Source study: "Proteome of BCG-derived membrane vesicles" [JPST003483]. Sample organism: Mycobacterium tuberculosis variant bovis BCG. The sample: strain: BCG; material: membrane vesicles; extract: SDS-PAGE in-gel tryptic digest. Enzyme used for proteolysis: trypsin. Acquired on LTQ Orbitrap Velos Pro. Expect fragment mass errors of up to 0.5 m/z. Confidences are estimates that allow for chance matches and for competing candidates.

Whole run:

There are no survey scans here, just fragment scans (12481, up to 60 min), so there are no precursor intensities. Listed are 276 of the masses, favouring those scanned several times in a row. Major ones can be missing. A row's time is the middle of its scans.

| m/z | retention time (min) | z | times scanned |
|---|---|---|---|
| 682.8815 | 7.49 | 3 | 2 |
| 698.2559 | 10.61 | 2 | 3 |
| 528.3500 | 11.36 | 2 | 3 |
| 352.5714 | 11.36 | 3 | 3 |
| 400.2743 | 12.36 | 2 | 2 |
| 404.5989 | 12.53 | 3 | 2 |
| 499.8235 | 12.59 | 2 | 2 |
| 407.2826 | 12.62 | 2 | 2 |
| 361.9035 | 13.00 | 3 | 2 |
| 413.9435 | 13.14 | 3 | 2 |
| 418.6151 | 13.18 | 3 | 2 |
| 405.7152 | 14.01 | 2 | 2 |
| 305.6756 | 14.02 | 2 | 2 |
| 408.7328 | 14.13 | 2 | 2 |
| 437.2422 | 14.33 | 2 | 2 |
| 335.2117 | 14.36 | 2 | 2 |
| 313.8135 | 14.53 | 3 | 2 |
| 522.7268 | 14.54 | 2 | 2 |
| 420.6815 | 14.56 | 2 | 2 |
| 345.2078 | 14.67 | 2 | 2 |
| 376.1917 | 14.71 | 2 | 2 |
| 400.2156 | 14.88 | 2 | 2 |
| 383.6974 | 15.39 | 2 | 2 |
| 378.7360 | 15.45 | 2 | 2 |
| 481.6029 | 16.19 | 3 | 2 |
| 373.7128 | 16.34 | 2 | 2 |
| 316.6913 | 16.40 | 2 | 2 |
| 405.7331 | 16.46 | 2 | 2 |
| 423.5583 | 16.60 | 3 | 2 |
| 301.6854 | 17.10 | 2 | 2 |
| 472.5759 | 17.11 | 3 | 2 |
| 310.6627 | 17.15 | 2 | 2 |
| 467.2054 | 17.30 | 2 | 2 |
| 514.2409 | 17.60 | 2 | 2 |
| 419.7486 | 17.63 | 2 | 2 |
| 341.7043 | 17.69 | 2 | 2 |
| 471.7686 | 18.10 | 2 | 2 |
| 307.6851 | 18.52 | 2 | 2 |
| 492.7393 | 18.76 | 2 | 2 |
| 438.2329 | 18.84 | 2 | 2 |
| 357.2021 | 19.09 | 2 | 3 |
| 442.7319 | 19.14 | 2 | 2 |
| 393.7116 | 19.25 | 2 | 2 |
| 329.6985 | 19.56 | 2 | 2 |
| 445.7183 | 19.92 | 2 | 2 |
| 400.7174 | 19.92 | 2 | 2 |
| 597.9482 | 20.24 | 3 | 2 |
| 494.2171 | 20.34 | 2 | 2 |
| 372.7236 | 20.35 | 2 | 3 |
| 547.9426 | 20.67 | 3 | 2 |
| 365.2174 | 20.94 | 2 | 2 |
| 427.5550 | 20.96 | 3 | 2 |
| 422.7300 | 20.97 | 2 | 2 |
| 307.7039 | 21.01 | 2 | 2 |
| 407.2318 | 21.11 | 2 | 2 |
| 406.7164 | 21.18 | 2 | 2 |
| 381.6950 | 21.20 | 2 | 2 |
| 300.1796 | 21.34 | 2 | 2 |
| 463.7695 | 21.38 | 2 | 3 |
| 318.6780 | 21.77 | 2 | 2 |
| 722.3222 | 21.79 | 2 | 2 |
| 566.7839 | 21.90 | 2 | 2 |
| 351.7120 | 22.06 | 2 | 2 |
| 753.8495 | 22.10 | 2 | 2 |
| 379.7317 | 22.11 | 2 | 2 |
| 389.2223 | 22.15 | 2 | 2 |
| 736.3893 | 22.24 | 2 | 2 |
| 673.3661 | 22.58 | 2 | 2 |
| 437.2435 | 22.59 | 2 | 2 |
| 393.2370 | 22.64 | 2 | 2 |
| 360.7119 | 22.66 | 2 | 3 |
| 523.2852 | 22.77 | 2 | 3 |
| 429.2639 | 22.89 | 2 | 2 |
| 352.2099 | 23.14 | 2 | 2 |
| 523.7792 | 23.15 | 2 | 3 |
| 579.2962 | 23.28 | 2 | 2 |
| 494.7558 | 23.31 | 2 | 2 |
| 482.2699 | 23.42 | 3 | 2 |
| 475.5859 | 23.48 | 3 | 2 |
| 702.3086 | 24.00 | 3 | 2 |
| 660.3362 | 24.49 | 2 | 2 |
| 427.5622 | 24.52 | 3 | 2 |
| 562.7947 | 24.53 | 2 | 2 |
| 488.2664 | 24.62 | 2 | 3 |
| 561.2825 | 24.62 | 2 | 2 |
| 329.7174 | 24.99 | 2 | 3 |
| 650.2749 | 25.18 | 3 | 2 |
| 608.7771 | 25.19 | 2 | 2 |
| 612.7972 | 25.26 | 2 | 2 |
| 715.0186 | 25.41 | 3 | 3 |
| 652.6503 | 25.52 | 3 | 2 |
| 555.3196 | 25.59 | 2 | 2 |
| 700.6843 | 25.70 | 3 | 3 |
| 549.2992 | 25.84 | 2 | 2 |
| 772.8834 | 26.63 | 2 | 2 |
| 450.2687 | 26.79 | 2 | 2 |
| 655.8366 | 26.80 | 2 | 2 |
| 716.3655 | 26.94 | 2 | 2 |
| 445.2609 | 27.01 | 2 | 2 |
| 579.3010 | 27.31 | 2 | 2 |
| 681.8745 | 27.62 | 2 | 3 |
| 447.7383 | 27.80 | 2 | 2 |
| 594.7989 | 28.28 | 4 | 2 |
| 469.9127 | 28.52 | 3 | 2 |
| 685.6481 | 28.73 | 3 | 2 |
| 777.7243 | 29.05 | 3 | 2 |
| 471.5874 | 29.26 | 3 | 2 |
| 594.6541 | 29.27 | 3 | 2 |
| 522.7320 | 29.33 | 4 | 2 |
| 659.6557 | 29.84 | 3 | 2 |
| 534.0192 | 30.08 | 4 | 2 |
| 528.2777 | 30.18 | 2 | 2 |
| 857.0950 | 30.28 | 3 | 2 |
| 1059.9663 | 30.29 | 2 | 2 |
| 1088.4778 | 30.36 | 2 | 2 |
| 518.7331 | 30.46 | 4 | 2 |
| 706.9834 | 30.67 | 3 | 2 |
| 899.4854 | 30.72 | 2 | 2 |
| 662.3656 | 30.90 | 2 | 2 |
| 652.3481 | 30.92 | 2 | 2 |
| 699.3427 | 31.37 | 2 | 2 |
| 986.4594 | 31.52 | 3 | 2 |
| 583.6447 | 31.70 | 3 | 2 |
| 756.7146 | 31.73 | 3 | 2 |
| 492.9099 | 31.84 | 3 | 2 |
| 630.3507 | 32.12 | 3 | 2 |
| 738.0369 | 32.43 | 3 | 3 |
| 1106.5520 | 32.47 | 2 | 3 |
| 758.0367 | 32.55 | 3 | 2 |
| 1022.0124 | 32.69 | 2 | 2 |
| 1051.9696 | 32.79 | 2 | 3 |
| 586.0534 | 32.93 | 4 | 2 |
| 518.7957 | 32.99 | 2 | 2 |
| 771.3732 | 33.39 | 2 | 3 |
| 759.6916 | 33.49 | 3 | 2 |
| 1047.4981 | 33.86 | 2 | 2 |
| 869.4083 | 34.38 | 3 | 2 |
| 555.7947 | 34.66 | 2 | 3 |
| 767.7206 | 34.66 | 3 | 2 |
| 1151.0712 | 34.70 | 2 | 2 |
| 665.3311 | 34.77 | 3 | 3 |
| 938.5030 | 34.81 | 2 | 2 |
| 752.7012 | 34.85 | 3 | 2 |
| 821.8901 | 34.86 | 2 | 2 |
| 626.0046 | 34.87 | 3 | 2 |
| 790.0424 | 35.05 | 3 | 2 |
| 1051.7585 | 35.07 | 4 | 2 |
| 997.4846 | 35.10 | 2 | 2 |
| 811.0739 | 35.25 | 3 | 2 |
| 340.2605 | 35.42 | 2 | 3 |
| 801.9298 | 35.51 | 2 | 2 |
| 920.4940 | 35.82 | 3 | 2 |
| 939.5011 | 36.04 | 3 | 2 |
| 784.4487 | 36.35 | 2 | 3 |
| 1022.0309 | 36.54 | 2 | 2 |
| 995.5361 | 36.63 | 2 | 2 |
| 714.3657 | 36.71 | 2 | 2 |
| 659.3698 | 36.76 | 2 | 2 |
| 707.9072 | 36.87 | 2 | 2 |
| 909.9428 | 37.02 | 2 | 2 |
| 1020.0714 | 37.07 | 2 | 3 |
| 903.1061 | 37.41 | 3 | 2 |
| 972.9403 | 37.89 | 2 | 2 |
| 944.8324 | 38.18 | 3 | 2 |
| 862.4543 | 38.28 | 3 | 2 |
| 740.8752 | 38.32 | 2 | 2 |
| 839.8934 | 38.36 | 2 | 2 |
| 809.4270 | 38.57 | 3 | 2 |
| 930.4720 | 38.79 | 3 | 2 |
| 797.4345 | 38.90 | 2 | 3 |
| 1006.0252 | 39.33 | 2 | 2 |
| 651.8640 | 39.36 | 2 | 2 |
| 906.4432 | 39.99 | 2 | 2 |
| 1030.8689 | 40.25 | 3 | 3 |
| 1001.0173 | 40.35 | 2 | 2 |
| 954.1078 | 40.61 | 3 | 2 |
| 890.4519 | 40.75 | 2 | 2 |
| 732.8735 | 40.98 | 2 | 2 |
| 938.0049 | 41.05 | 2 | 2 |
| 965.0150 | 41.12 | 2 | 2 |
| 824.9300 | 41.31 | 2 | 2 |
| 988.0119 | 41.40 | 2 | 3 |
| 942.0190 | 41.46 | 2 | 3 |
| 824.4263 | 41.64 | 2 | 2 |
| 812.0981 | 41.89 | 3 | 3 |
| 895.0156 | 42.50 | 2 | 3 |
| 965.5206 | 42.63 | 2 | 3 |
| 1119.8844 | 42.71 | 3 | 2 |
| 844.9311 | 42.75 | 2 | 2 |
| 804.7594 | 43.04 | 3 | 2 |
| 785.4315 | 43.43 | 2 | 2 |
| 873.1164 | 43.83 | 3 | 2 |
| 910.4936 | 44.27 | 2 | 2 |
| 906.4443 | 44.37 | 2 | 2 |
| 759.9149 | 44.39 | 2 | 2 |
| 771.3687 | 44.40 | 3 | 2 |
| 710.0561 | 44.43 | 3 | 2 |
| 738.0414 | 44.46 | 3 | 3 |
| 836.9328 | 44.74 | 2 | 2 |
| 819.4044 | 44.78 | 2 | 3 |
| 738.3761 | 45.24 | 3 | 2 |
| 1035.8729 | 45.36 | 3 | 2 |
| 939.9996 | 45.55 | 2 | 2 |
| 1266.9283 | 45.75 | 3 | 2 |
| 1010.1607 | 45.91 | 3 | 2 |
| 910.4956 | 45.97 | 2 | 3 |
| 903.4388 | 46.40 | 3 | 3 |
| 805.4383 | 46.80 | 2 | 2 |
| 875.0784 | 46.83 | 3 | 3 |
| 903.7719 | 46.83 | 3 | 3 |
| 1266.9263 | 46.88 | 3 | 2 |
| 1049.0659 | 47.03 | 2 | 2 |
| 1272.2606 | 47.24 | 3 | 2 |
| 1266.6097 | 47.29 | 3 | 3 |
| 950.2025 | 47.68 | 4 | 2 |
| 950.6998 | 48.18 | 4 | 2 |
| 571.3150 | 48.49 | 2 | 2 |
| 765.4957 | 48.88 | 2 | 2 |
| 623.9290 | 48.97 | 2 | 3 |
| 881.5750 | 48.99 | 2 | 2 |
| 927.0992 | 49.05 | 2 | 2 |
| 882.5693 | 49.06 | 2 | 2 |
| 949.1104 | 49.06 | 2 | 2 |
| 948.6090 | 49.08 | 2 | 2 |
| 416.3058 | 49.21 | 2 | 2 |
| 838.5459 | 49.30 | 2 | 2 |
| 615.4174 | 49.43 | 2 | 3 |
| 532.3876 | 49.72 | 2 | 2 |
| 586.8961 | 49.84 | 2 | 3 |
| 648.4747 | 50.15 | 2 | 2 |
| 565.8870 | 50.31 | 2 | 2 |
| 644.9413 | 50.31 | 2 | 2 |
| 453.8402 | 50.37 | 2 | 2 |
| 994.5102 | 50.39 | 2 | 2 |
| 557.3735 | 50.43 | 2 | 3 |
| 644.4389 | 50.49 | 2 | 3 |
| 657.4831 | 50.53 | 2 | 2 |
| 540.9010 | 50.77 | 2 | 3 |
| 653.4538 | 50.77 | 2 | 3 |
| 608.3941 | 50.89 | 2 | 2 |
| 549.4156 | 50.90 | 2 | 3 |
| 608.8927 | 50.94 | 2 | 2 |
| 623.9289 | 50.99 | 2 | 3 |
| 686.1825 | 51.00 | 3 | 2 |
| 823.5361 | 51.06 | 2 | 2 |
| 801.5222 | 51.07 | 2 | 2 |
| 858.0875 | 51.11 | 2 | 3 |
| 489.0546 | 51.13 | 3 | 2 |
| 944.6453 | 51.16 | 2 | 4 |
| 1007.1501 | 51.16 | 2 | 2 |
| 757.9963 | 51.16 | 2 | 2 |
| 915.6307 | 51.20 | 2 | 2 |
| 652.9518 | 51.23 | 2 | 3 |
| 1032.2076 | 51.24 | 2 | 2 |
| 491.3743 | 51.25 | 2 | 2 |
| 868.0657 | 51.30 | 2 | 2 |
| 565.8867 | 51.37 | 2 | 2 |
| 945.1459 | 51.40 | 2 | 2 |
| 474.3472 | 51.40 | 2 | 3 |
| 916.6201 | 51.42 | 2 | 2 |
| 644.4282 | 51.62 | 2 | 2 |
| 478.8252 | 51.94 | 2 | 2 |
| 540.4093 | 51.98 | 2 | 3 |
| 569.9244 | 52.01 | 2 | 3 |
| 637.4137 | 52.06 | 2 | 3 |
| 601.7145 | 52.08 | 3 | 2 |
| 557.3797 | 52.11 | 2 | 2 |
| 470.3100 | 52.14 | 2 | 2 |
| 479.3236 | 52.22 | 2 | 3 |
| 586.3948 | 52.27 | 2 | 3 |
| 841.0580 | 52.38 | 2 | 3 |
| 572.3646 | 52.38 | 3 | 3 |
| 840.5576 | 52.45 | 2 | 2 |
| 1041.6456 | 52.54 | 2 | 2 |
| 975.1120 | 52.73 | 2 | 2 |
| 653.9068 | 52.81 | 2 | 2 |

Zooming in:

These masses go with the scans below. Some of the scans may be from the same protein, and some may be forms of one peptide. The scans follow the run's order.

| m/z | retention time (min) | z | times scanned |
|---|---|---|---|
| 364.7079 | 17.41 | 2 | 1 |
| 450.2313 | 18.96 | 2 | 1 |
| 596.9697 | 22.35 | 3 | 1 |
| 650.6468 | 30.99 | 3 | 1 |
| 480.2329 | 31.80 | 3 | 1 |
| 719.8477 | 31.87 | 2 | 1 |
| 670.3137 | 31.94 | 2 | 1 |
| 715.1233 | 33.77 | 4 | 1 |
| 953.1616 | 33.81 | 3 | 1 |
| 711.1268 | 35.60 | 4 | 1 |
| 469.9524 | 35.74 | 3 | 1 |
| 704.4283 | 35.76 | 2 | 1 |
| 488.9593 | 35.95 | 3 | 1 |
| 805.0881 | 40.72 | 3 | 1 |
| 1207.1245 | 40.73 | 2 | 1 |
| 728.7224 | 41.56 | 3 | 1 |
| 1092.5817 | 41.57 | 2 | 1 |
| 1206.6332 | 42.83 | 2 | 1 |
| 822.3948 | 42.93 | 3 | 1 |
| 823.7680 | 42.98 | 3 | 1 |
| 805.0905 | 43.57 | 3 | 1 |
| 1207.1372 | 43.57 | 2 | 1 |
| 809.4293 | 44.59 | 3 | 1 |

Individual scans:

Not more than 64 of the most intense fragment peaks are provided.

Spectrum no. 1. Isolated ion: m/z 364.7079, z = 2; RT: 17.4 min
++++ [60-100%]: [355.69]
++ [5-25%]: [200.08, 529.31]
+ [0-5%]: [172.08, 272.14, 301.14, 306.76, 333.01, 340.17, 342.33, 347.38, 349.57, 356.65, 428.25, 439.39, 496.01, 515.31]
Ranking:
#1 [Carbamidomethyl]-AATGVPR	toss-up
Marked peaks: {"y2": 272.14, "y4": 428.25, "y5": 529.31, "b2": 200.08, "a2": 172.08, "precursor-H2O²⁺": 355.69}

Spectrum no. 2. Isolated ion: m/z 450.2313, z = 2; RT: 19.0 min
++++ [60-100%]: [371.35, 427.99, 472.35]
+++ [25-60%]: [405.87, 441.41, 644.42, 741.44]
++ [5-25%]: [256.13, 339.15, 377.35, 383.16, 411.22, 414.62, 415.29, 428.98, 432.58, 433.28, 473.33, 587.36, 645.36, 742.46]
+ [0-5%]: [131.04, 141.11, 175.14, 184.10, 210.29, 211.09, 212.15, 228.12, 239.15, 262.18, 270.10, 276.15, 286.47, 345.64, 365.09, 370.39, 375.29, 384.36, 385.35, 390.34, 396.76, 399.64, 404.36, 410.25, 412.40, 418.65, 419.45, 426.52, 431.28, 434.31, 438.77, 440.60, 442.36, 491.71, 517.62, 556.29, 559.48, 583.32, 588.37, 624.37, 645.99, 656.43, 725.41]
Ranking: unknown

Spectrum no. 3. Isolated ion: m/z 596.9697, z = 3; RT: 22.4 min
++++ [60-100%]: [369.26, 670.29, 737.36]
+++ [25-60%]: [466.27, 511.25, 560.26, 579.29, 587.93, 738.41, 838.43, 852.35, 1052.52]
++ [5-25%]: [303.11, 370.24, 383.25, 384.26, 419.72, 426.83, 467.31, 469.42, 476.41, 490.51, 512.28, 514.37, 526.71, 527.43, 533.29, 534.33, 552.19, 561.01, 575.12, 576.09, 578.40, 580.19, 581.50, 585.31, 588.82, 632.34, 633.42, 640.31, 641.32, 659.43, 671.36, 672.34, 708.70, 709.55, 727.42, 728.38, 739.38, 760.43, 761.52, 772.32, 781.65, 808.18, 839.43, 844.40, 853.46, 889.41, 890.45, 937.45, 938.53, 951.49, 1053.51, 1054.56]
Ranking:
#1 RPSTLDPAVDPEGAHAR	near certain
Marked peaks: {"y3": 383.25, "y5": 511.25, "y6": 640.31, "y7": 737.36, "y7²⁺": 369.26, "y8": 852.35, "y8²⁺": 426.83, "y9": 951.49, "y9²⁺": 476.41, "y11²⁺": 560.26, "b6": 670.29, "b7²⁺": 384.26, "b8": 838.43, "b8²⁺": 419.72, "b9": 937.45, "b9²⁺": 469.42, "b10": 1052.52, "b10²⁺": 526.71, "b15²⁺": 772.32, "b13-H2O²⁺": 659.43, "y5 13C": 512.28, "y6 13C": 641.32, "b6 13C": 671.36, "y7 13C": 738.41, "b8 13C": 839.43, "y8 13C": 853.46, "b9 13C": 938.53, "b10 13C": 1053.51}

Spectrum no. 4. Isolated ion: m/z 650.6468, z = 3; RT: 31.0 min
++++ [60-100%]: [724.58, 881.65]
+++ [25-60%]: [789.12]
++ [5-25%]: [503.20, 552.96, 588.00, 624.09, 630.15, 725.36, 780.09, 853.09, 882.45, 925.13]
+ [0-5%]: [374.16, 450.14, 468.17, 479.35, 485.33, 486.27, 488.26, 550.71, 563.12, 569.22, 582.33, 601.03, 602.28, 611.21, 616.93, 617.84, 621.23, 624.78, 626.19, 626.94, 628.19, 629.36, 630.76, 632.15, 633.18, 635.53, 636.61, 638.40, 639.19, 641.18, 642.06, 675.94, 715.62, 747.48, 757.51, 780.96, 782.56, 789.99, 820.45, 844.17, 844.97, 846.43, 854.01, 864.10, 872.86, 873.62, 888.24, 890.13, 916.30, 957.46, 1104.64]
Ranking:
#1 TSGQEPFVFHGQFTPDR	near certain
Marked peaks: {"y7": 820.45, "y9²⁺": 552.96, "y10²⁺": 602.28, "y11²⁺": 675.94, "y12²⁺": 724.58, "y13²⁺": 789.12, "y14²⁺": 853.09, "y15²⁺": 881.65, "y16²⁺": 925.13, "b4": 374.16, "b5": 503.20, "y13-H2O²⁺": 780.09}

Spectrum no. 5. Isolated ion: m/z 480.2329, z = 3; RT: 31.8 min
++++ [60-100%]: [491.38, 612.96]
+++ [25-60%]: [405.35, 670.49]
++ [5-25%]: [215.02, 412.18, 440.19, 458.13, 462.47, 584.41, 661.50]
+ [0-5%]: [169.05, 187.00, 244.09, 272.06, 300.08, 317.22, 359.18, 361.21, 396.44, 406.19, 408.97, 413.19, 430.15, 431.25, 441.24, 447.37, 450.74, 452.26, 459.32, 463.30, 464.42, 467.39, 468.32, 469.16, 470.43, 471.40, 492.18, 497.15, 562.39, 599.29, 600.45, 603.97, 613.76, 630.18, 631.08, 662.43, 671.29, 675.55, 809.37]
Ranking:
#1 VDGWGDPIHTWR	near certain
Marked peaks: {"y4": 599.29, "y4²⁺": 300.08, "y6": 809.37, "y6²⁺": 405.35, "y7²⁺": 462.47, "y8²⁺": 491.38, "y9²⁺": 584.41, "y10²⁺": 612.96, "y11²⁺": 670.49, "b2": 215.02, "b3": 272.06, "b4": 458.13, "b6": 630.18, "y11-H2O²⁺": 661.50, "b4-H2O": 440.19, "a2": 187.00, "a4": 430.15, "b8-H2O²⁺ or b8-NH3²⁺": 412.18, "b4-H2O 13C": 441.24, "b4 13C": 459.32, "y4 13C": 600.45, "b6 13C": 631.08}

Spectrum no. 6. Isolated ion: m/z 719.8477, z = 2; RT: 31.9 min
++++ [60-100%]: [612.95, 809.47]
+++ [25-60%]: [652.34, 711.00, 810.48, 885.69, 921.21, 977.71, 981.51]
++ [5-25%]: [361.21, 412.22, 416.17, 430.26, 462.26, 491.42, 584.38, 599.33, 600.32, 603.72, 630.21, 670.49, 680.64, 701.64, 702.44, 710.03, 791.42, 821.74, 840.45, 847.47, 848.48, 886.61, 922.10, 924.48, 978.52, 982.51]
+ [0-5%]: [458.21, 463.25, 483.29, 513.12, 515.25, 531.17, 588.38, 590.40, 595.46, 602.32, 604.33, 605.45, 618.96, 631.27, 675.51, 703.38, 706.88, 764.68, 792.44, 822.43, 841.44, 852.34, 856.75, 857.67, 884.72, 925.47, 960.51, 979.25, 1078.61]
Same neutral mass as scan 5, at another charge and at about the same time. Shared peaks include scan 5's b4, b6, y4, y6, y9²⁺, y10²⁺ and y11²⁺.
Ranking:
#1 VDGWGDPIHTWR	near certain
Marked peaks: {"y2": 361.21, "y3": 462.26, "y4": 599.33, "y6": 809.47, "y7": 924.48, "y8": 981.51, "y9²⁺": 584.38, "y10²⁺": 612.95, "y11²⁺": 670.49, "b4": 458.21, "b5": 515.25, "b6": 630.21, "b8": 840.45, "b10": 1078.61, "y6-H2O": 791.42, "b8-H2O": 822.43, "a4": 430.26, "a6": 602.32, "precursor-H2O²⁺": 711.00, "y3 13C": 463.25, "y4 13C": 600.32, "b6 13C": 631.27, "y6 13C": 810.48, "b8 13C": 841.44, "y7 13C": 925.47, "y8 13C": 982.51}

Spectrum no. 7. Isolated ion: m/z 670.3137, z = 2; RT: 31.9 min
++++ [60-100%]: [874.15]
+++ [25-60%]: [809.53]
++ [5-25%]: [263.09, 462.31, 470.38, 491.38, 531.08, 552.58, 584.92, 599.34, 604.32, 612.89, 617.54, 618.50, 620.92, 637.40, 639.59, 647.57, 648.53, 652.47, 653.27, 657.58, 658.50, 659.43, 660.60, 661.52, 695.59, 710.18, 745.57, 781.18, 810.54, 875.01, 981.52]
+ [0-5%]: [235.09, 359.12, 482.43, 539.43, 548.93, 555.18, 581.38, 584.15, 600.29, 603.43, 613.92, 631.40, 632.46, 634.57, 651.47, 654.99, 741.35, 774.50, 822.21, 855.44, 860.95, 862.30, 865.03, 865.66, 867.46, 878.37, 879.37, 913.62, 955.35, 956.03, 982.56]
Compared with scan 5, the neutral mass is about 99.06 Da lighter. The peaks in common include scan 5's y4, y6 and y10²⁺. Shifted by that mass: scan 5's b4 to 359.12 (b3 here).
Ranking:
#1 DGWGDPIHTWR	near certain
Marked peaks: {"y3": 462.31, "y4": 599.34, "y6": 809.53, "y8": 981.52, "y10²⁺": 612.89, "b3": 359.12, "b7": 741.35, "b8": 878.37, "y4-H2O": 581.38, "precursor-H2O²⁺": 661.52, "y6 13C": 810.54, "b8 13C": 879.37, "y8 13C": 982.56}

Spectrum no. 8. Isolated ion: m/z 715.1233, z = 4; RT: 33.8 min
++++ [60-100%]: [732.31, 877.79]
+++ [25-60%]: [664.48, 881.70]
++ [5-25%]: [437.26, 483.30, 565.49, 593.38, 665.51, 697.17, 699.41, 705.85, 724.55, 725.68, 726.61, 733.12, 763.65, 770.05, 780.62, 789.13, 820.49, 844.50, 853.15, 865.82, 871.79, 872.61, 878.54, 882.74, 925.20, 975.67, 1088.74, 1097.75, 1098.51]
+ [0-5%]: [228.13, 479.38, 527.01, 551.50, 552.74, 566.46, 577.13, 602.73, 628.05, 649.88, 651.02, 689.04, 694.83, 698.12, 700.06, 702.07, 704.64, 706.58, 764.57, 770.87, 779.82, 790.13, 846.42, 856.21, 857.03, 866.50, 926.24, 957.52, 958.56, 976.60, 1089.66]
Compared with scan 4, the neutral mass is about 907.55 Da heavier. Recurring here: scan 4's y7, y12²⁺, y13²⁺, y14²⁺ and y15²⁺.
Ranking:
#1 VKPLLIPM[Oxidation]TSGQEPFVFHGQFTPDR	near certain
Marked peaks: {"y7": 820.49, "y8": 957.52, "y12²⁺": 724.55, "y12³⁺": 483.30, "y13²⁺": 789.13, "y14²⁺": 853.15, "y15²⁺": 881.70, "y17²⁺": 975.67, "y19²⁺": 1097.75, "y19³⁺": 732.31, "y20³⁺": 770.05, "b2": 228.13, "b5": 551.50, "b6": 664.48, "b13²⁺": 705.85, "b16²⁺ or y23³⁺": 877.79, "b6 13C": 665.51, "y8 13C": 958.56}

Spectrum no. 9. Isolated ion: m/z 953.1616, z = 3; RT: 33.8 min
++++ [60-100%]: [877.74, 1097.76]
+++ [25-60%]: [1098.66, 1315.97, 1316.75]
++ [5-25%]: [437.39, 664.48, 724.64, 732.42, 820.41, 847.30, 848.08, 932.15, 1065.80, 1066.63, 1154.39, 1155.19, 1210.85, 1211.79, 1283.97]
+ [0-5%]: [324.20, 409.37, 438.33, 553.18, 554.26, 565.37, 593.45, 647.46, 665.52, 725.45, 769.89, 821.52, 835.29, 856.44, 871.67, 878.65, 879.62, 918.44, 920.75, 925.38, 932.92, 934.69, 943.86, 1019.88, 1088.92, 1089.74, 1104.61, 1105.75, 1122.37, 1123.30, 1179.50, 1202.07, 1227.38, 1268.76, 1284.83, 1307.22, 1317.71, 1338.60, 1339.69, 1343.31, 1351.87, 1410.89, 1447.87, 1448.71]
The same neutral mass as scan 8, at another charge and at about the same time. Shared peaks include that scan's b6, y7, y12²⁺ and y19²⁺.
Ranking:
#1 VKPLLIPM[Oxidation]TSGQEPFVFHGQFTPDR	very likely
Marked peaks: {"y7": 820.41, "y9": 1104.61, "y12": 1447.87, "y12²⁺": 724.64, "y19²⁺": 1097.76, "y20²⁺": 1154.39, "y21²⁺": 1210.85, "y23²⁺": 1315.97, "b6": 664.48, "b13": 1410.89, "b6-NH3": 647.46, "b16²⁺ or y23³⁺": 877.74, "b6 13C": 665.52, "y7 13C": 821.52, "y9 13C": 1105.75, "y12 13C": 1448.71}

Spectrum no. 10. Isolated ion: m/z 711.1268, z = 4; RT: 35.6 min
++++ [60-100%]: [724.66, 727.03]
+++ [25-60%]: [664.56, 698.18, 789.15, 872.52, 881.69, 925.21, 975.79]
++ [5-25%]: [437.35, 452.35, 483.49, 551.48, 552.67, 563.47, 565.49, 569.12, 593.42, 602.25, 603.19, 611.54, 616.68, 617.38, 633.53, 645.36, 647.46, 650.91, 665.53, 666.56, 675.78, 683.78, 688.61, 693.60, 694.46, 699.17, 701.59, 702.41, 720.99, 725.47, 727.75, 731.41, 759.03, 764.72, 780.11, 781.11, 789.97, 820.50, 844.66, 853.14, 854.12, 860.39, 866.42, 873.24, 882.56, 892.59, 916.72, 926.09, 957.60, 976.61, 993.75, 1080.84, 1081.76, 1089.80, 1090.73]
Compared with scan 9, this peptide measures about 15.98 Da lighter. Shared peaks include that scan's b6, y7 and y12²⁺. Moved by the same mass, divided by the ion's charge: that scan's y19²⁺ to 1089.80.
Ranking:
#1 VKPLLIPMTSGQEPFVFHGQFTPDR	near certain
Marked peaks: {"y7": 820.50, "y8": 957.60, "y12²⁺": 724.66, "y12³⁺": 483.49, "y13²⁺": 789.15, "y14²⁺": 853.14, "y15²⁺": 881.69, "y16²⁺": 925.21, "y17³⁺": 650.91, "y19²⁺": 1089.80, "y19³⁺": 727.03, "y20³⁺": 764.72, "b5": 551.48, "b6": 664.56, "b8": 892.59, "b9": 993.75, "b12²⁺": 633.53, "b13²⁺": 698.18, "b6-NH3": 647.46, "y23³⁺ or y15-H2O²⁺": 872.52, "b10 or y19-H2O²⁺": 1080.84, "b6 13C": 665.53}

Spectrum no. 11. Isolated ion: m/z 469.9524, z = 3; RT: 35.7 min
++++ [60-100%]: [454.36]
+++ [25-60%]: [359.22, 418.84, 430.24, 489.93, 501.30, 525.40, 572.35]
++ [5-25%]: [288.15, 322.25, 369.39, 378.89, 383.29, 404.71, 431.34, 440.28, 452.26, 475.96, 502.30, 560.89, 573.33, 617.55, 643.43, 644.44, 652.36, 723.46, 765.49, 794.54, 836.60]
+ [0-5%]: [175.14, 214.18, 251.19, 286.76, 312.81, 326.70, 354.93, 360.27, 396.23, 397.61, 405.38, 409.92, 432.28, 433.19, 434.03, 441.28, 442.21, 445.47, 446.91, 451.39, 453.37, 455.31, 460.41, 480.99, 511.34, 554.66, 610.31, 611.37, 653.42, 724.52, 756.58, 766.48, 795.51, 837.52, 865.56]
Ranking:
#1 GLRDPLLAAAAALR	near certain
Marked peaks: {"y1": 175.14, "y2": 288.15, "y3": 359.22, "y4": 430.24, "y5": 501.30, "y6": 572.35, "y6²⁺": 286.76, "y7": 643.43, "y7²⁺": 322.25, "y8": 756.58, "y8²⁺": 378.89, "b6": 652.36, "b6²⁺": 326.70, "b7": 765.49, "b7²⁺": 383.29, "b8": 836.60, "b8²⁺": 418.84, "b9²⁺": 454.36, "b10²⁺": 489.93, "b11²⁺": 525.40, "b12²⁺": 560.89, "b13²⁺": 617.55, "y3 13C": 360.27, "y4 13C": 431.34, "y5 13C": 502.30, "y6 13C": 573.33, "y7 13C": 644.44, "b6 13C": 653.42, "b7 13C": 766.48, "b8 13C": 837.52}

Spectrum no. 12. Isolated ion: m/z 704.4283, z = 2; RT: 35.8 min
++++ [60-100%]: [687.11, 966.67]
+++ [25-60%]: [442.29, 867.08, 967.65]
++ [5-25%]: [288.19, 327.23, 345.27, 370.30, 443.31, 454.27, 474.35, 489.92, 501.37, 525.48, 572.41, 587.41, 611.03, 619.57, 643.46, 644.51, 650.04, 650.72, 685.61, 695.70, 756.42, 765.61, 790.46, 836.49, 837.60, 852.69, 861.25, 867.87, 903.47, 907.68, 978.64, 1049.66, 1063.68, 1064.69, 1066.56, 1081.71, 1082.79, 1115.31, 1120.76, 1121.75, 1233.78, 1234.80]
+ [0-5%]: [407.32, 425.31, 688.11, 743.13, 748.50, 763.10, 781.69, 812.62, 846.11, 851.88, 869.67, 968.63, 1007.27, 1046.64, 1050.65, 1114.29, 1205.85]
Same neutral mass as scan 11, at another charge and at about the same time. Recurring here: that scan's b7, b8, b10²⁺, y2, y5, y6, y7 and y8.
Ranking:
#1 GLRDPLLAAAAALR	near certain
Marked peaks: {"y2": 288.19, "y5": 501.37, "y6": 572.41, "y7": 643.46, "y8": 756.42, "y9": 869.67, "y10": 966.67, "y11": 1081.71, "y12²⁺": 619.57, "b3": 327.23, "b4": 442.29, "b7": 765.61, "b8": 836.49, "b9": 907.68, "b10": 978.64, "b10²⁺": 489.92, "b11": 1049.66, "b12": 1120.76, "b13": 1233.78, "y11-H2O": 1063.68, "b4-NH3": 425.31, "b7-NH3": 748.50, "precursor-H2O²⁺": 695.70, "b4 13C": 443.31, "y7 13C": 644.51, "y10 13C": 967.65, "b11 13C": 1050.65, "y11 13C": 1082.79, "b12 13C": 1121.75, "b13 13C": 1234.80}

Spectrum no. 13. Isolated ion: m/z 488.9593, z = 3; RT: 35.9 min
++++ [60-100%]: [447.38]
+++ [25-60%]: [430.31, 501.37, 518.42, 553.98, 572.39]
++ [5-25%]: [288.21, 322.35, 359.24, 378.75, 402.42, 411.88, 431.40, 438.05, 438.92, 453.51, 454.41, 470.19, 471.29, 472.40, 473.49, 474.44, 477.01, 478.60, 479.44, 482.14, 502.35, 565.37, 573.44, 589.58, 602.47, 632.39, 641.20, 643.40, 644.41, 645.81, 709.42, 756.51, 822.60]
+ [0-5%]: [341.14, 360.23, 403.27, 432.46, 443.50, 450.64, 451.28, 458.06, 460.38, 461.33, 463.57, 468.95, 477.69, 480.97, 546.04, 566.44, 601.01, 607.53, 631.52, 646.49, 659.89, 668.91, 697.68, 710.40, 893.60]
Against scan 12, the neutral mass is about 57.01 Da heavier. Shared peaks include that scan's y2, y5, y6, y7 and y8. Shifted by that mass, divided by the ion's charge: that scan's b7 to 822.60, b8 to 893.60, b10²⁺ to 518.42.
Ranking:
#1 [Carbamidomethyl]-GLRDPLLAAAAALR	likely
#2 GLRD[Carbamidomethyl]PLLAAAAALR	long shot
Marked peaks (best match): {"y2": 288.21, "y3": 359.24, "y4": 430.31, "y5": 501.37, "y6": 572.39, "y7": 643.40, "y7²⁺": 322.35, "y8": 756.51, "y8²⁺": 378.75, "b6": 709.42, "b7": 822.60, "b7²⁺": 411.88, "b8": 893.60, "b8²⁺": 447.38, "b10²⁺": 518.42, "b11²⁺": 553.98, "b12²⁺": 589.58, "a4": 471.29, "y3 13C": 360.23, "y4 13C": 431.40, "y5 13C": 502.35, "y6 13C": 573.44, "y7 13C": 644.41, "b6 13C": 710.40}

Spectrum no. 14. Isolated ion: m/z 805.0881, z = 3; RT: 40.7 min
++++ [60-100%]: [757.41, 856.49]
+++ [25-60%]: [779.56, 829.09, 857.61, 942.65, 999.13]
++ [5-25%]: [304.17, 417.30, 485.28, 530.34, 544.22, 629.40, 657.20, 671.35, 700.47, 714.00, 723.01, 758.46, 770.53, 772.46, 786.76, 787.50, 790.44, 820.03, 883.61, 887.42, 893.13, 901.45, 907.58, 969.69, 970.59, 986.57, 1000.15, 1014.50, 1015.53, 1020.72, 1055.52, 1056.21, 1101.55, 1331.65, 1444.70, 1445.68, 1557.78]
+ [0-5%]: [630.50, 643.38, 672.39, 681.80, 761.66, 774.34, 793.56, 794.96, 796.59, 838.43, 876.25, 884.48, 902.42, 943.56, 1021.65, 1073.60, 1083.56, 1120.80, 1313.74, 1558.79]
Ranking:
#1 LDAGQGETELSN[Deamidated]DLLVGAVLLER	very likely
Marked peaks: {"y2": 304.17, "y3": 417.30, "y4": 530.34, "y5": 629.40, "y6": 700.47, "y7": 757.41, "y8": 856.49, "y9": 969.69, "y12²⁺": 657.20, "b5": 485.28, "b7": 671.35, "b8": 772.46, "b9": 901.45, "b10": 1014.50, "b11": 1101.55, "b13": 1331.65, "b14": 1444.70, "b14²⁺": 723.01, "b15": 1557.78, "b15²⁺": 779.56, "b16²⁺": 829.09, "b18²⁺": 893.13, "b19²⁺": 942.65, "b20²⁺": 999.13, "b21²⁺": 1055.52, "b11-H2O": 1083.56, "b14-H2O²⁺": 714.00, "b15-H2O²⁺": 770.53, "b16-H2O²⁺": 820.03, "a7": 643.38, "y5 13C": 630.50, "b7 13C": 672.39, "y7 13C": 758.46, "b9 13C": 902.42, "y9 13C": 970.59, "b10 13C": 1015.53, "b14 13C": 1445.68, "b15 13C": 1558.79}

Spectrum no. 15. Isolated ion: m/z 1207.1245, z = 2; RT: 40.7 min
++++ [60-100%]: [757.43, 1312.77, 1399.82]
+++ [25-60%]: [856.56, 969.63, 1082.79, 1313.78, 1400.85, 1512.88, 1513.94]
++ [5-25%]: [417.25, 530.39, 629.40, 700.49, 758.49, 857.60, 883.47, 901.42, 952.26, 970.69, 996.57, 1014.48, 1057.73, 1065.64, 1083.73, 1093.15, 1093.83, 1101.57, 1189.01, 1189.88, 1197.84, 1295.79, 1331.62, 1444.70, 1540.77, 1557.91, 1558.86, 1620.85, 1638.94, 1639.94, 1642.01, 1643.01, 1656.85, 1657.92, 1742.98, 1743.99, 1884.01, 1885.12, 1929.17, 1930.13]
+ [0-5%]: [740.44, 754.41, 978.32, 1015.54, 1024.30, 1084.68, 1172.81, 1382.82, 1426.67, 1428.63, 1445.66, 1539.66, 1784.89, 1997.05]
Same neutral mass as scan 14, in a different charge state and at about the same time. Recurring here: scan 14's b15, y3, y4, y5, y6, y7, y8 and y9.
Ranking:
#1 LDAGQGETELSN[Deamidated]DLLVGAVLLER	near certain
Marked peaks: {"y3": 417.25, "y4": 530.39, "y5": 629.40, "y6": 700.49, "y7": 757.43, "y8": 856.56, "y9": 969.63, "y10": 1082.79, "y11": 1197.84, "y12": 1312.77, "y13": 1399.82, "y14": 1512.88, "y15": 1642.01, "y16": 1742.98, "y18": 1929.17, "y20²⁺": 1057.73, "y21²⁺": 1093.15, "b9": 901.42, "b10": 1014.48, "b11": 1101.57, "b13": 1331.62, "b14": 1444.70, "b15": 1557.91, "b16": 1656.85, "b18": 1784.89, "b19": 1884.01, "b20": 1997.05, "y7-NH3": 740.44, "y10-NH3": 1065.64, "y12-NH3": 1295.79, "y13-NH3": 1382.82, "b8-H2O": 754.41, "b9-H2O": 883.47, "b10-H2O": 996.57, "b14-H2O": 1426.67, "b15-H2O": 1539.66, "b15-NH3": 1540.77, "b16-H2O": 1638.94, "y7 13C": 758.49, "y8 13C": 857.60, "y9 13C": 970.69, "b10 13C": 1015.54, "y10 13C": 1083.73, "y12 13C": 1313.78, "y13 13C": 1400.85, "b14 13C": 1445.66, "y14 13C": 1513.94, "b15 13C": 1558.86, "b16-H2O 13C": 1639.94, "y15 13C": 1643.01, "b16 13C": 1657.92, "y16 13C": 1743.99, "b19 13C": 1885.12, "y18 13C": 1930.13}

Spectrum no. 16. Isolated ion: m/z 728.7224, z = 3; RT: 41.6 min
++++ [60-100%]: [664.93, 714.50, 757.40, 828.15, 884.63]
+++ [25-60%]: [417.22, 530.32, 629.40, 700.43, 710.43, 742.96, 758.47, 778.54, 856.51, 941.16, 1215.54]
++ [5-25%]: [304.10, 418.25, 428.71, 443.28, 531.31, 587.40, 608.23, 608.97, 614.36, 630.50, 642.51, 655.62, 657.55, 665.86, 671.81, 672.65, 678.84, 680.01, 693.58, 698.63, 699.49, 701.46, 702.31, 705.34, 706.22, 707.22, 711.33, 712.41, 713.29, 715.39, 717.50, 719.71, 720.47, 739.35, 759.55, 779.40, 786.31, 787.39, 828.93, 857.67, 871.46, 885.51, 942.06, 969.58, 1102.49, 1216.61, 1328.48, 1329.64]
Compared with scan 15, the neutral mass is about 229.09 Da lighter. Shared peaks include that scan's y3, y4, y5, y6, y7, y8 and y9. Moved by the same mass: that scan's b13 to 1102.49 (b11 here), b14 to 1215.54 (b12 here), b15 to 1328.48 (b13 here).
Ranking:
#1 AGQGETELSNDLLVGAVLLER	near certain
Marked peaks: {"y2": 304.10, "y3": 417.22, "y4": 530.32, "y5": 629.40, "y6": 700.43, "y7": 757.40, "y8": 856.51, "y8²⁺": 428.71, "y9": 969.58, "y16²⁺": 871.46, "b5": 443.28, "b8": 786.31, "b11": 1102.49, "b12": 1215.54, "b12²⁺": 608.23, "b13": 1328.48, "b13²⁺": 664.93, "b14²⁺": 714.50, "b15²⁺": 742.96, "b16²⁺": 778.54, "b17²⁺": 828.15, "b18²⁺": 884.63, "b19²⁺": 941.16, "y7-H2O": 739.35, "b14-H2O²⁺": 705.34, "y3 13C": 418.25, "y4 13C": 531.31, "y5 13C": 630.50, "y6 13C": 701.46, "y7 13C": 758.47, "b8 13C": 787.39, "y8 13C": 857.67, "b12 13C": 1216.61, "b13 13C": 1329.64}

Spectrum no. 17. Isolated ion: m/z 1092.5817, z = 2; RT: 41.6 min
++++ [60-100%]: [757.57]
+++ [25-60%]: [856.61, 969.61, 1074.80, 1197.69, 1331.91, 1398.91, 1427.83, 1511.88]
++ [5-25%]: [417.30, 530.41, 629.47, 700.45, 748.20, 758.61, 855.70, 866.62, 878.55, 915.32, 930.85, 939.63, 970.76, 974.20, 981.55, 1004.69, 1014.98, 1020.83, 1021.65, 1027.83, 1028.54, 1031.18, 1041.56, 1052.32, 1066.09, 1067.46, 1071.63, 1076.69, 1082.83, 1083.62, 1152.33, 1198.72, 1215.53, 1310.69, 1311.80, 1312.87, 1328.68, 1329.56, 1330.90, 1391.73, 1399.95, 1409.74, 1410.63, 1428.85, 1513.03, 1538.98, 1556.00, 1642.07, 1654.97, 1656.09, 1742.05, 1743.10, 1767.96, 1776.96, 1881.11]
The same neutral mass as scan 16, at another charge and at about the same time. Shared peaks include scan 16's b13, y3, y4, y5, y6, y7, y8 and y9.
Ranking:
#1 AGQGETELSNDLLVGAVLLER	near certain
Marked peaks: {"y3": 417.30, "y4": 530.41, "y5": 629.47, "y6": 700.45, "y7": 757.57, "y8": 856.61, "y9": 969.61, "y10": 1082.83, "y11": 1197.69, "y12": 1311.80, "y13": 1398.91, "y14": 1511.88, "y16": 1742.05, "y19²⁺": 1028.54, "b12": 1215.53, "b13": 1328.68, "b14": 1427.83, "b16": 1556.00, "b17": 1654.97, "b18": 1767.96, "b19": 1881.11, "b13-H2O": 1310.69, "b14-H2O": 1409.74, "b14-NH3": 1410.63, "y7 13C": 758.61, "y9 13C": 970.76, "y11 13C": 1198.72, "y12 13C": 1312.87, "b13 13C": 1329.56, "y13 13C": 1399.95, "b14 13C": 1428.85, "y14 13C": 1513.03, "b17 13C": 1656.09, "y16 13C": 1743.10}

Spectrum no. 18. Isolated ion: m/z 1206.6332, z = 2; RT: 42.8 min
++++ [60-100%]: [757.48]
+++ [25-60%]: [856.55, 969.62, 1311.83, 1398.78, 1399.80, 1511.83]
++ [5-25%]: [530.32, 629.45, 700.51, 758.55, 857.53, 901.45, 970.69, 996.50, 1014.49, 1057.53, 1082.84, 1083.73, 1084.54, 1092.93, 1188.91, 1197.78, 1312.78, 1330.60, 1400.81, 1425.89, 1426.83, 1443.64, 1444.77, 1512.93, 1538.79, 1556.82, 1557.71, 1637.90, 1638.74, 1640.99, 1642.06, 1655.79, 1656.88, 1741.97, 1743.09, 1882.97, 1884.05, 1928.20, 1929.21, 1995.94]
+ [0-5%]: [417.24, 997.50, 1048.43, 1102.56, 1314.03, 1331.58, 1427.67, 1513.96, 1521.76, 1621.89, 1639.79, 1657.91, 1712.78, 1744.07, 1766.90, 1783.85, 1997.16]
Compared with scan 15, the neutral mass is about 0.98 Da lighter. The peaks in common include scan 15's y6, y7, y8, y9, y10, y11, y20²⁺ and y21²⁺.
Ranking:
#1 LDAGQGETELSNDLLVGAVLLER	near certain
Marked peaks: {"y3": 417.24, "y4": 530.32, "y5": 629.45, "y6": 700.51, "y7": 757.48, "y8": 856.55, "y9": 969.62, "y10": 1082.84, "y11": 1197.78, "y12": 1311.83, "y13": 1398.78, "y14": 1511.83, "y15": 1640.99, "y16": 1741.97, "y18": 1928.20, "y20²⁺": 1057.53, "y21²⁺": 1092.93, "b9": 901.45, "b10": 1014.49, "b13": 1330.60, "b14": 1443.64, "b15": 1556.82, "b16": 1655.79, "b17": 1712.78, "b18": 1783.85, "b19": 1882.97, "b20": 1995.94, "y21-H2O²⁺": 1083.73, "b10-H2O": 996.50, "b15-H2O": 1538.79, "b16-H2O": 1637.90, "b18-NH3": 1766.90, "y7 13C": 758.55, "y8 13C": 857.53, "y9 13C": 970.69, "y12 13C": 1312.78, "b13 13C": 1331.58, "y13 13C": 1399.80, "b14 13C": 1444.77, "y14 13C": 1512.93, "b15 13C": 1557.71, "b16-H2O 13C": 1638.74, "y15 13C": 1642.06, "b16 13C": 1656.88, "y16 13C": 1743.09, "b19 13C": 1884.05, "y18 13C": 1929.21}

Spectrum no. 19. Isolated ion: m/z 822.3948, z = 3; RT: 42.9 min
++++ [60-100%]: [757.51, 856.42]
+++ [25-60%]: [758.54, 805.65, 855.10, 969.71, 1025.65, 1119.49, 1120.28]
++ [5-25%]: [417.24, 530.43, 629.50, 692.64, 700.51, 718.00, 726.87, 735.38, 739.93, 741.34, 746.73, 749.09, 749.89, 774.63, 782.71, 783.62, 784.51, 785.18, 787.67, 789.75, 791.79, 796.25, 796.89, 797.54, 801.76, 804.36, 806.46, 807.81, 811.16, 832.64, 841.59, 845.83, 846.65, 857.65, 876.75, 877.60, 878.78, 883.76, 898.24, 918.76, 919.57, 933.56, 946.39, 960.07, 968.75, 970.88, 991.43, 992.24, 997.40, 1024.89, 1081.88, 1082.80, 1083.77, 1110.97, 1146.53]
Ranking: unassigned

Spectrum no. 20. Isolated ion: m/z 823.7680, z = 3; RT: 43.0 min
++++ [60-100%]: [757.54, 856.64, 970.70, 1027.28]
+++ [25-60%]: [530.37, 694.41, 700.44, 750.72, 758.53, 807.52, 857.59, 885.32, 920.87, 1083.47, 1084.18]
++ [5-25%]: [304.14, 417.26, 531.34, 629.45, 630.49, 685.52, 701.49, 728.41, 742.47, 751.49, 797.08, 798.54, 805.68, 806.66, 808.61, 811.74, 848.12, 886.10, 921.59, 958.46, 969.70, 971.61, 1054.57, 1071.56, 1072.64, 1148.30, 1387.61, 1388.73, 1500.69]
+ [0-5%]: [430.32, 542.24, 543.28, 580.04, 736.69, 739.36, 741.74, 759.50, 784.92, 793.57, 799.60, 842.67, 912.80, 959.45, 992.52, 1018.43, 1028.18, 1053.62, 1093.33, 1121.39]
Compared with scan 18, the neutral mass is about 57.03 Da heavier. Shared peaks include that scan's y3, y4, y5, y6, y7, y8 and y9. Shifted by that mass: scan 18's b9 to 958.46, b10 to 1071.56, b13 to 1387.61, b14 to 1500.69.
Ranking:
#1 [Carbamidomethyl]-LDAGQGETELSNDLLVGAVLLER	toss-up
#2 LDAGQGE[Carbamidomethyl]TELSNDLLVGAVLLER	long shot
#3 LD[Carbamidomethyl]AGQGETELSNDLLVGAVLLER	long shot
Marked peaks (best match): {"y2": 304.14, "y3": 417.26, "y4": 530.37, "y5": 629.45, "y6": 700.44, "y7": 757.54, "y8": 856.64, "y9": 969.70, "b5": 542.24, "b7": 728.41, "b9": 958.46, "b10": 1071.56, "b11²⁺": 580.04, "b13": 1387.61, "b13²⁺": 694.41, "b14": 1500.69, "b14²⁺": 750.72, "b15²⁺": 807.52, "b17²⁺": 885.32, "b18²⁺": 920.87, "b19²⁺": 970.70, "b20²⁺": 1027.28, "b21²⁺": 1083.47, "b22²⁺": 1148.30, "b10-H2O": 1053.62, "b10-NH3": 1054.57, "b13-H2O²⁺": 685.52, "b15-H2O²⁺": 798.54, "b16-H2O²⁺": 848.12, "y4 13C": 531.34, "y5 13C": 630.49, "y6 13C": 701.49, "y7 13C": 758.53, "y8 13C": 857.59, "b9 13C": 959.45, "b10 13C": 1072.64, "b13 13C": 1388.73}

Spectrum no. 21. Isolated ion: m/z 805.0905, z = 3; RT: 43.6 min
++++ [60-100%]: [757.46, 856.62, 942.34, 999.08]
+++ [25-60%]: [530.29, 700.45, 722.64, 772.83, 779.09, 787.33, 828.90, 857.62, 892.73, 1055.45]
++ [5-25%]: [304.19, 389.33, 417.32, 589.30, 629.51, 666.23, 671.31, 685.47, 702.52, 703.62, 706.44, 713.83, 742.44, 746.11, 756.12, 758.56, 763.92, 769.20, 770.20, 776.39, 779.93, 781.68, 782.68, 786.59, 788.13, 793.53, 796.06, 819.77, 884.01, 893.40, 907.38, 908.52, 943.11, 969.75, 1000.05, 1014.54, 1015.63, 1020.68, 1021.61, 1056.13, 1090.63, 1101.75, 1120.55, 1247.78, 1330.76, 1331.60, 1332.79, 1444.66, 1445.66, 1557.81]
Same precursor as scan 14, but 3 min later. The peaks in common include that scan's y2, y3, y4, y5, y6, y7, y8 and y9.
Ranking:
#1 LDAGQGETELSN[Deamidated]DLLVGAVLLER	very likely
Marked peaks: {"y2": 304.19, "y3": 417.32, "y4": 530.29, "y5": 629.51, "y6": 700.45, "y7": 757.46, "y8": 856.62, "y9": 969.75, "b7": 671.31, "b10": 1014.54, "b11": 1101.75, "b13": 1331.60, "b13²⁺": 666.23, "b14": 1444.66, "b14²⁺": 722.64, "b15": 1557.81, "b15²⁺": 779.09, "b16²⁺": 828.90, "b18²⁺": 892.73, "b19²⁺": 942.34, "b20²⁺": 999.08, "b21²⁺": 1055.45, "b22²⁺": 1120.55, "b18-H2O²⁺": 884.01, "y7 13C": 758.56, "b10 13C": 1015.63, "b13 13C": 1332.79, "b14 13C": 1445.66}

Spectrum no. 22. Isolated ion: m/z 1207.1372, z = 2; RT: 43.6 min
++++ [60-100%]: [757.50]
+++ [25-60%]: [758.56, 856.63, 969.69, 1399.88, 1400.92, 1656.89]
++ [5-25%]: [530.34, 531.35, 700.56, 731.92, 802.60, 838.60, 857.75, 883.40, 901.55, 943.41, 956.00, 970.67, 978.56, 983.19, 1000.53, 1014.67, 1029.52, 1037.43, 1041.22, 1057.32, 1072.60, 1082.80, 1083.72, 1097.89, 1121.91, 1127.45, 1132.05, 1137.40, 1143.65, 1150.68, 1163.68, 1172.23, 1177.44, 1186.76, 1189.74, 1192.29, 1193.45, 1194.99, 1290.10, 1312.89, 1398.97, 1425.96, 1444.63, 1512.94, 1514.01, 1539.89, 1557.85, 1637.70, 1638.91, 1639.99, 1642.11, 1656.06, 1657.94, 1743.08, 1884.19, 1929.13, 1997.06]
The same neutral mass as scan 21, at another charge and at about the same time. The peaks in common include scan 21's b10, b14, b15, y4, y6, y7, y8 and y9.
Ranking:
#1 LDAGQGETELSN[Deamidated]DLLVGAVLLER	very likely
Marked peaks: {"y4": 530.34, "y6": 700.56, "y7": 757.50, "y8": 856.63, "y9": 969.69, "y10": 1082.80, "y12": 1312.89, "y13": 1399.88, "y14": 1512.94, "y15": 1642.11, "y16": 1743.08, "y18": 1929.13, "y22²⁺": 1150.68, "b9": 901.55, "b10": 1014.67, "b14": 1444.63, "b15": 1557.85, "b16": 1656.89, "b20": 1997.06, "y8-H2O": 838.60, "b9-H2O": 883.40, "b15-H2O": 1539.89, "b16-H2O": 1638.91, "y7 13C": 758.56, "y8 13C": 857.75, "y9 13C": 970.67, "y10 13C": 1083.72, "y13 13C": 1400.92, "y14 13C": 1514.01, "b16-H2O 13C": 1639.99, "b16 13C": 1657.94}

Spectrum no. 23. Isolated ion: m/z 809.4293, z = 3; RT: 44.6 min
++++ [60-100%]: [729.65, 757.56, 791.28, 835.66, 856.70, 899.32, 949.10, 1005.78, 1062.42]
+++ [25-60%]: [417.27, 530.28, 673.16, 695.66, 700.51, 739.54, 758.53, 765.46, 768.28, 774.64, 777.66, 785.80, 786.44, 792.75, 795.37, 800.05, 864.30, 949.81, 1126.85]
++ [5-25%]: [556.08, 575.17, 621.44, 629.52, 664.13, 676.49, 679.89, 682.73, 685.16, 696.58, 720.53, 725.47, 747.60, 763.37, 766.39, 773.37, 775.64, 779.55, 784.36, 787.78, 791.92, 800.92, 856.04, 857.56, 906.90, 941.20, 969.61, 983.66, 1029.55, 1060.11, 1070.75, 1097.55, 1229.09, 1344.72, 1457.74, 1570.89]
Ranking: unidentified

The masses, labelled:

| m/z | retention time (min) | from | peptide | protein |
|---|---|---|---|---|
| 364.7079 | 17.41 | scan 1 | [Carbamidomethyl]-AATGVPR (uncertain) | glgE, if the peptide is right |
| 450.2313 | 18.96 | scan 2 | unlabelled | - |
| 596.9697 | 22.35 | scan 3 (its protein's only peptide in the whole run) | RPSTLDPAVDPEGAHAR | ponA1 (rests on one peptide) |
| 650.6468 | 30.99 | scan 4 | TSGQEPFVFHGQFTPDR | glgE |
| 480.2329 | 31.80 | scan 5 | VDGWGDPIHTWR | glgE |
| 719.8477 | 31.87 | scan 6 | VDGWGDPIHTWR | glgE |
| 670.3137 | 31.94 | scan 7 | DGWGDPIHTWR | glgE |
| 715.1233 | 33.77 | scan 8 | VKPLLIPM[Oxidation]TSGQEPFVFHGQFTPDR | glgE |
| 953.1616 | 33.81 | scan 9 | VKPLLIPM[Oxidation]TSGQEPFVFHGQFTPDR | glgE |
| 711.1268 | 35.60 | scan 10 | VKPLLIPMTSGQEPFVFHGQFTPDR | glgE |
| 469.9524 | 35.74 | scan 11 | GLRDPLLAAAAALR | glgE |
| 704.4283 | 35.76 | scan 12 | GLRDPLLAAAAALR | glgE |
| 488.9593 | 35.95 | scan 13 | [Carbamidomethyl]-GLRDPLLAAAAALR (uncertain) | glgE, if the peptide is right |
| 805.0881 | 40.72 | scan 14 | LDAGQGETELSN[Deamidated]DLLVGAVLLER | glgE |
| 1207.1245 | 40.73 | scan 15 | LDAGQGETELSN[Deamidated]DLLVGAVLLER | glgE |
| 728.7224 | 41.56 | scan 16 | AGQGETELSNDLLVGAVLLER | glgE |
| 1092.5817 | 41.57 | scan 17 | AGQGETELSNDLLVGAVLLER | glgE |
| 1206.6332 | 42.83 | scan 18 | LDAGQGETELSNDLLVGAVLLER | glgE |
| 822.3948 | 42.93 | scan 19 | unlabelled | - |
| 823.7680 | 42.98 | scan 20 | [Carbamidomethyl]-LDAGQGETELSNDLLVGAVLLER (uncertain) | glgE, if the peptide is right |
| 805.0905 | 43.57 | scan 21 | LDAGQGETELSN[Deamidated]DLLVGAVLLER | glgE |
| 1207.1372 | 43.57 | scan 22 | LDAGQGETELSN[Deamidated]DLLVGAVLLER | glgE |
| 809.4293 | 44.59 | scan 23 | unlabelled | - |

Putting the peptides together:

- Scans 4, 5, 6, 7, 8, 9, 10, 11, 12, 14, 15, 16, 17, 18, 21 and 22: 7 peptides of Alpha-1,4-glucan:maltose-1-phosphate maltosyltransferase (glgE, P9WQ17). These scans cover residues 91-115, 123-134, 141-163 and 171-184 of its 701 residues. Scans 1, 13 and 20 may belong here too.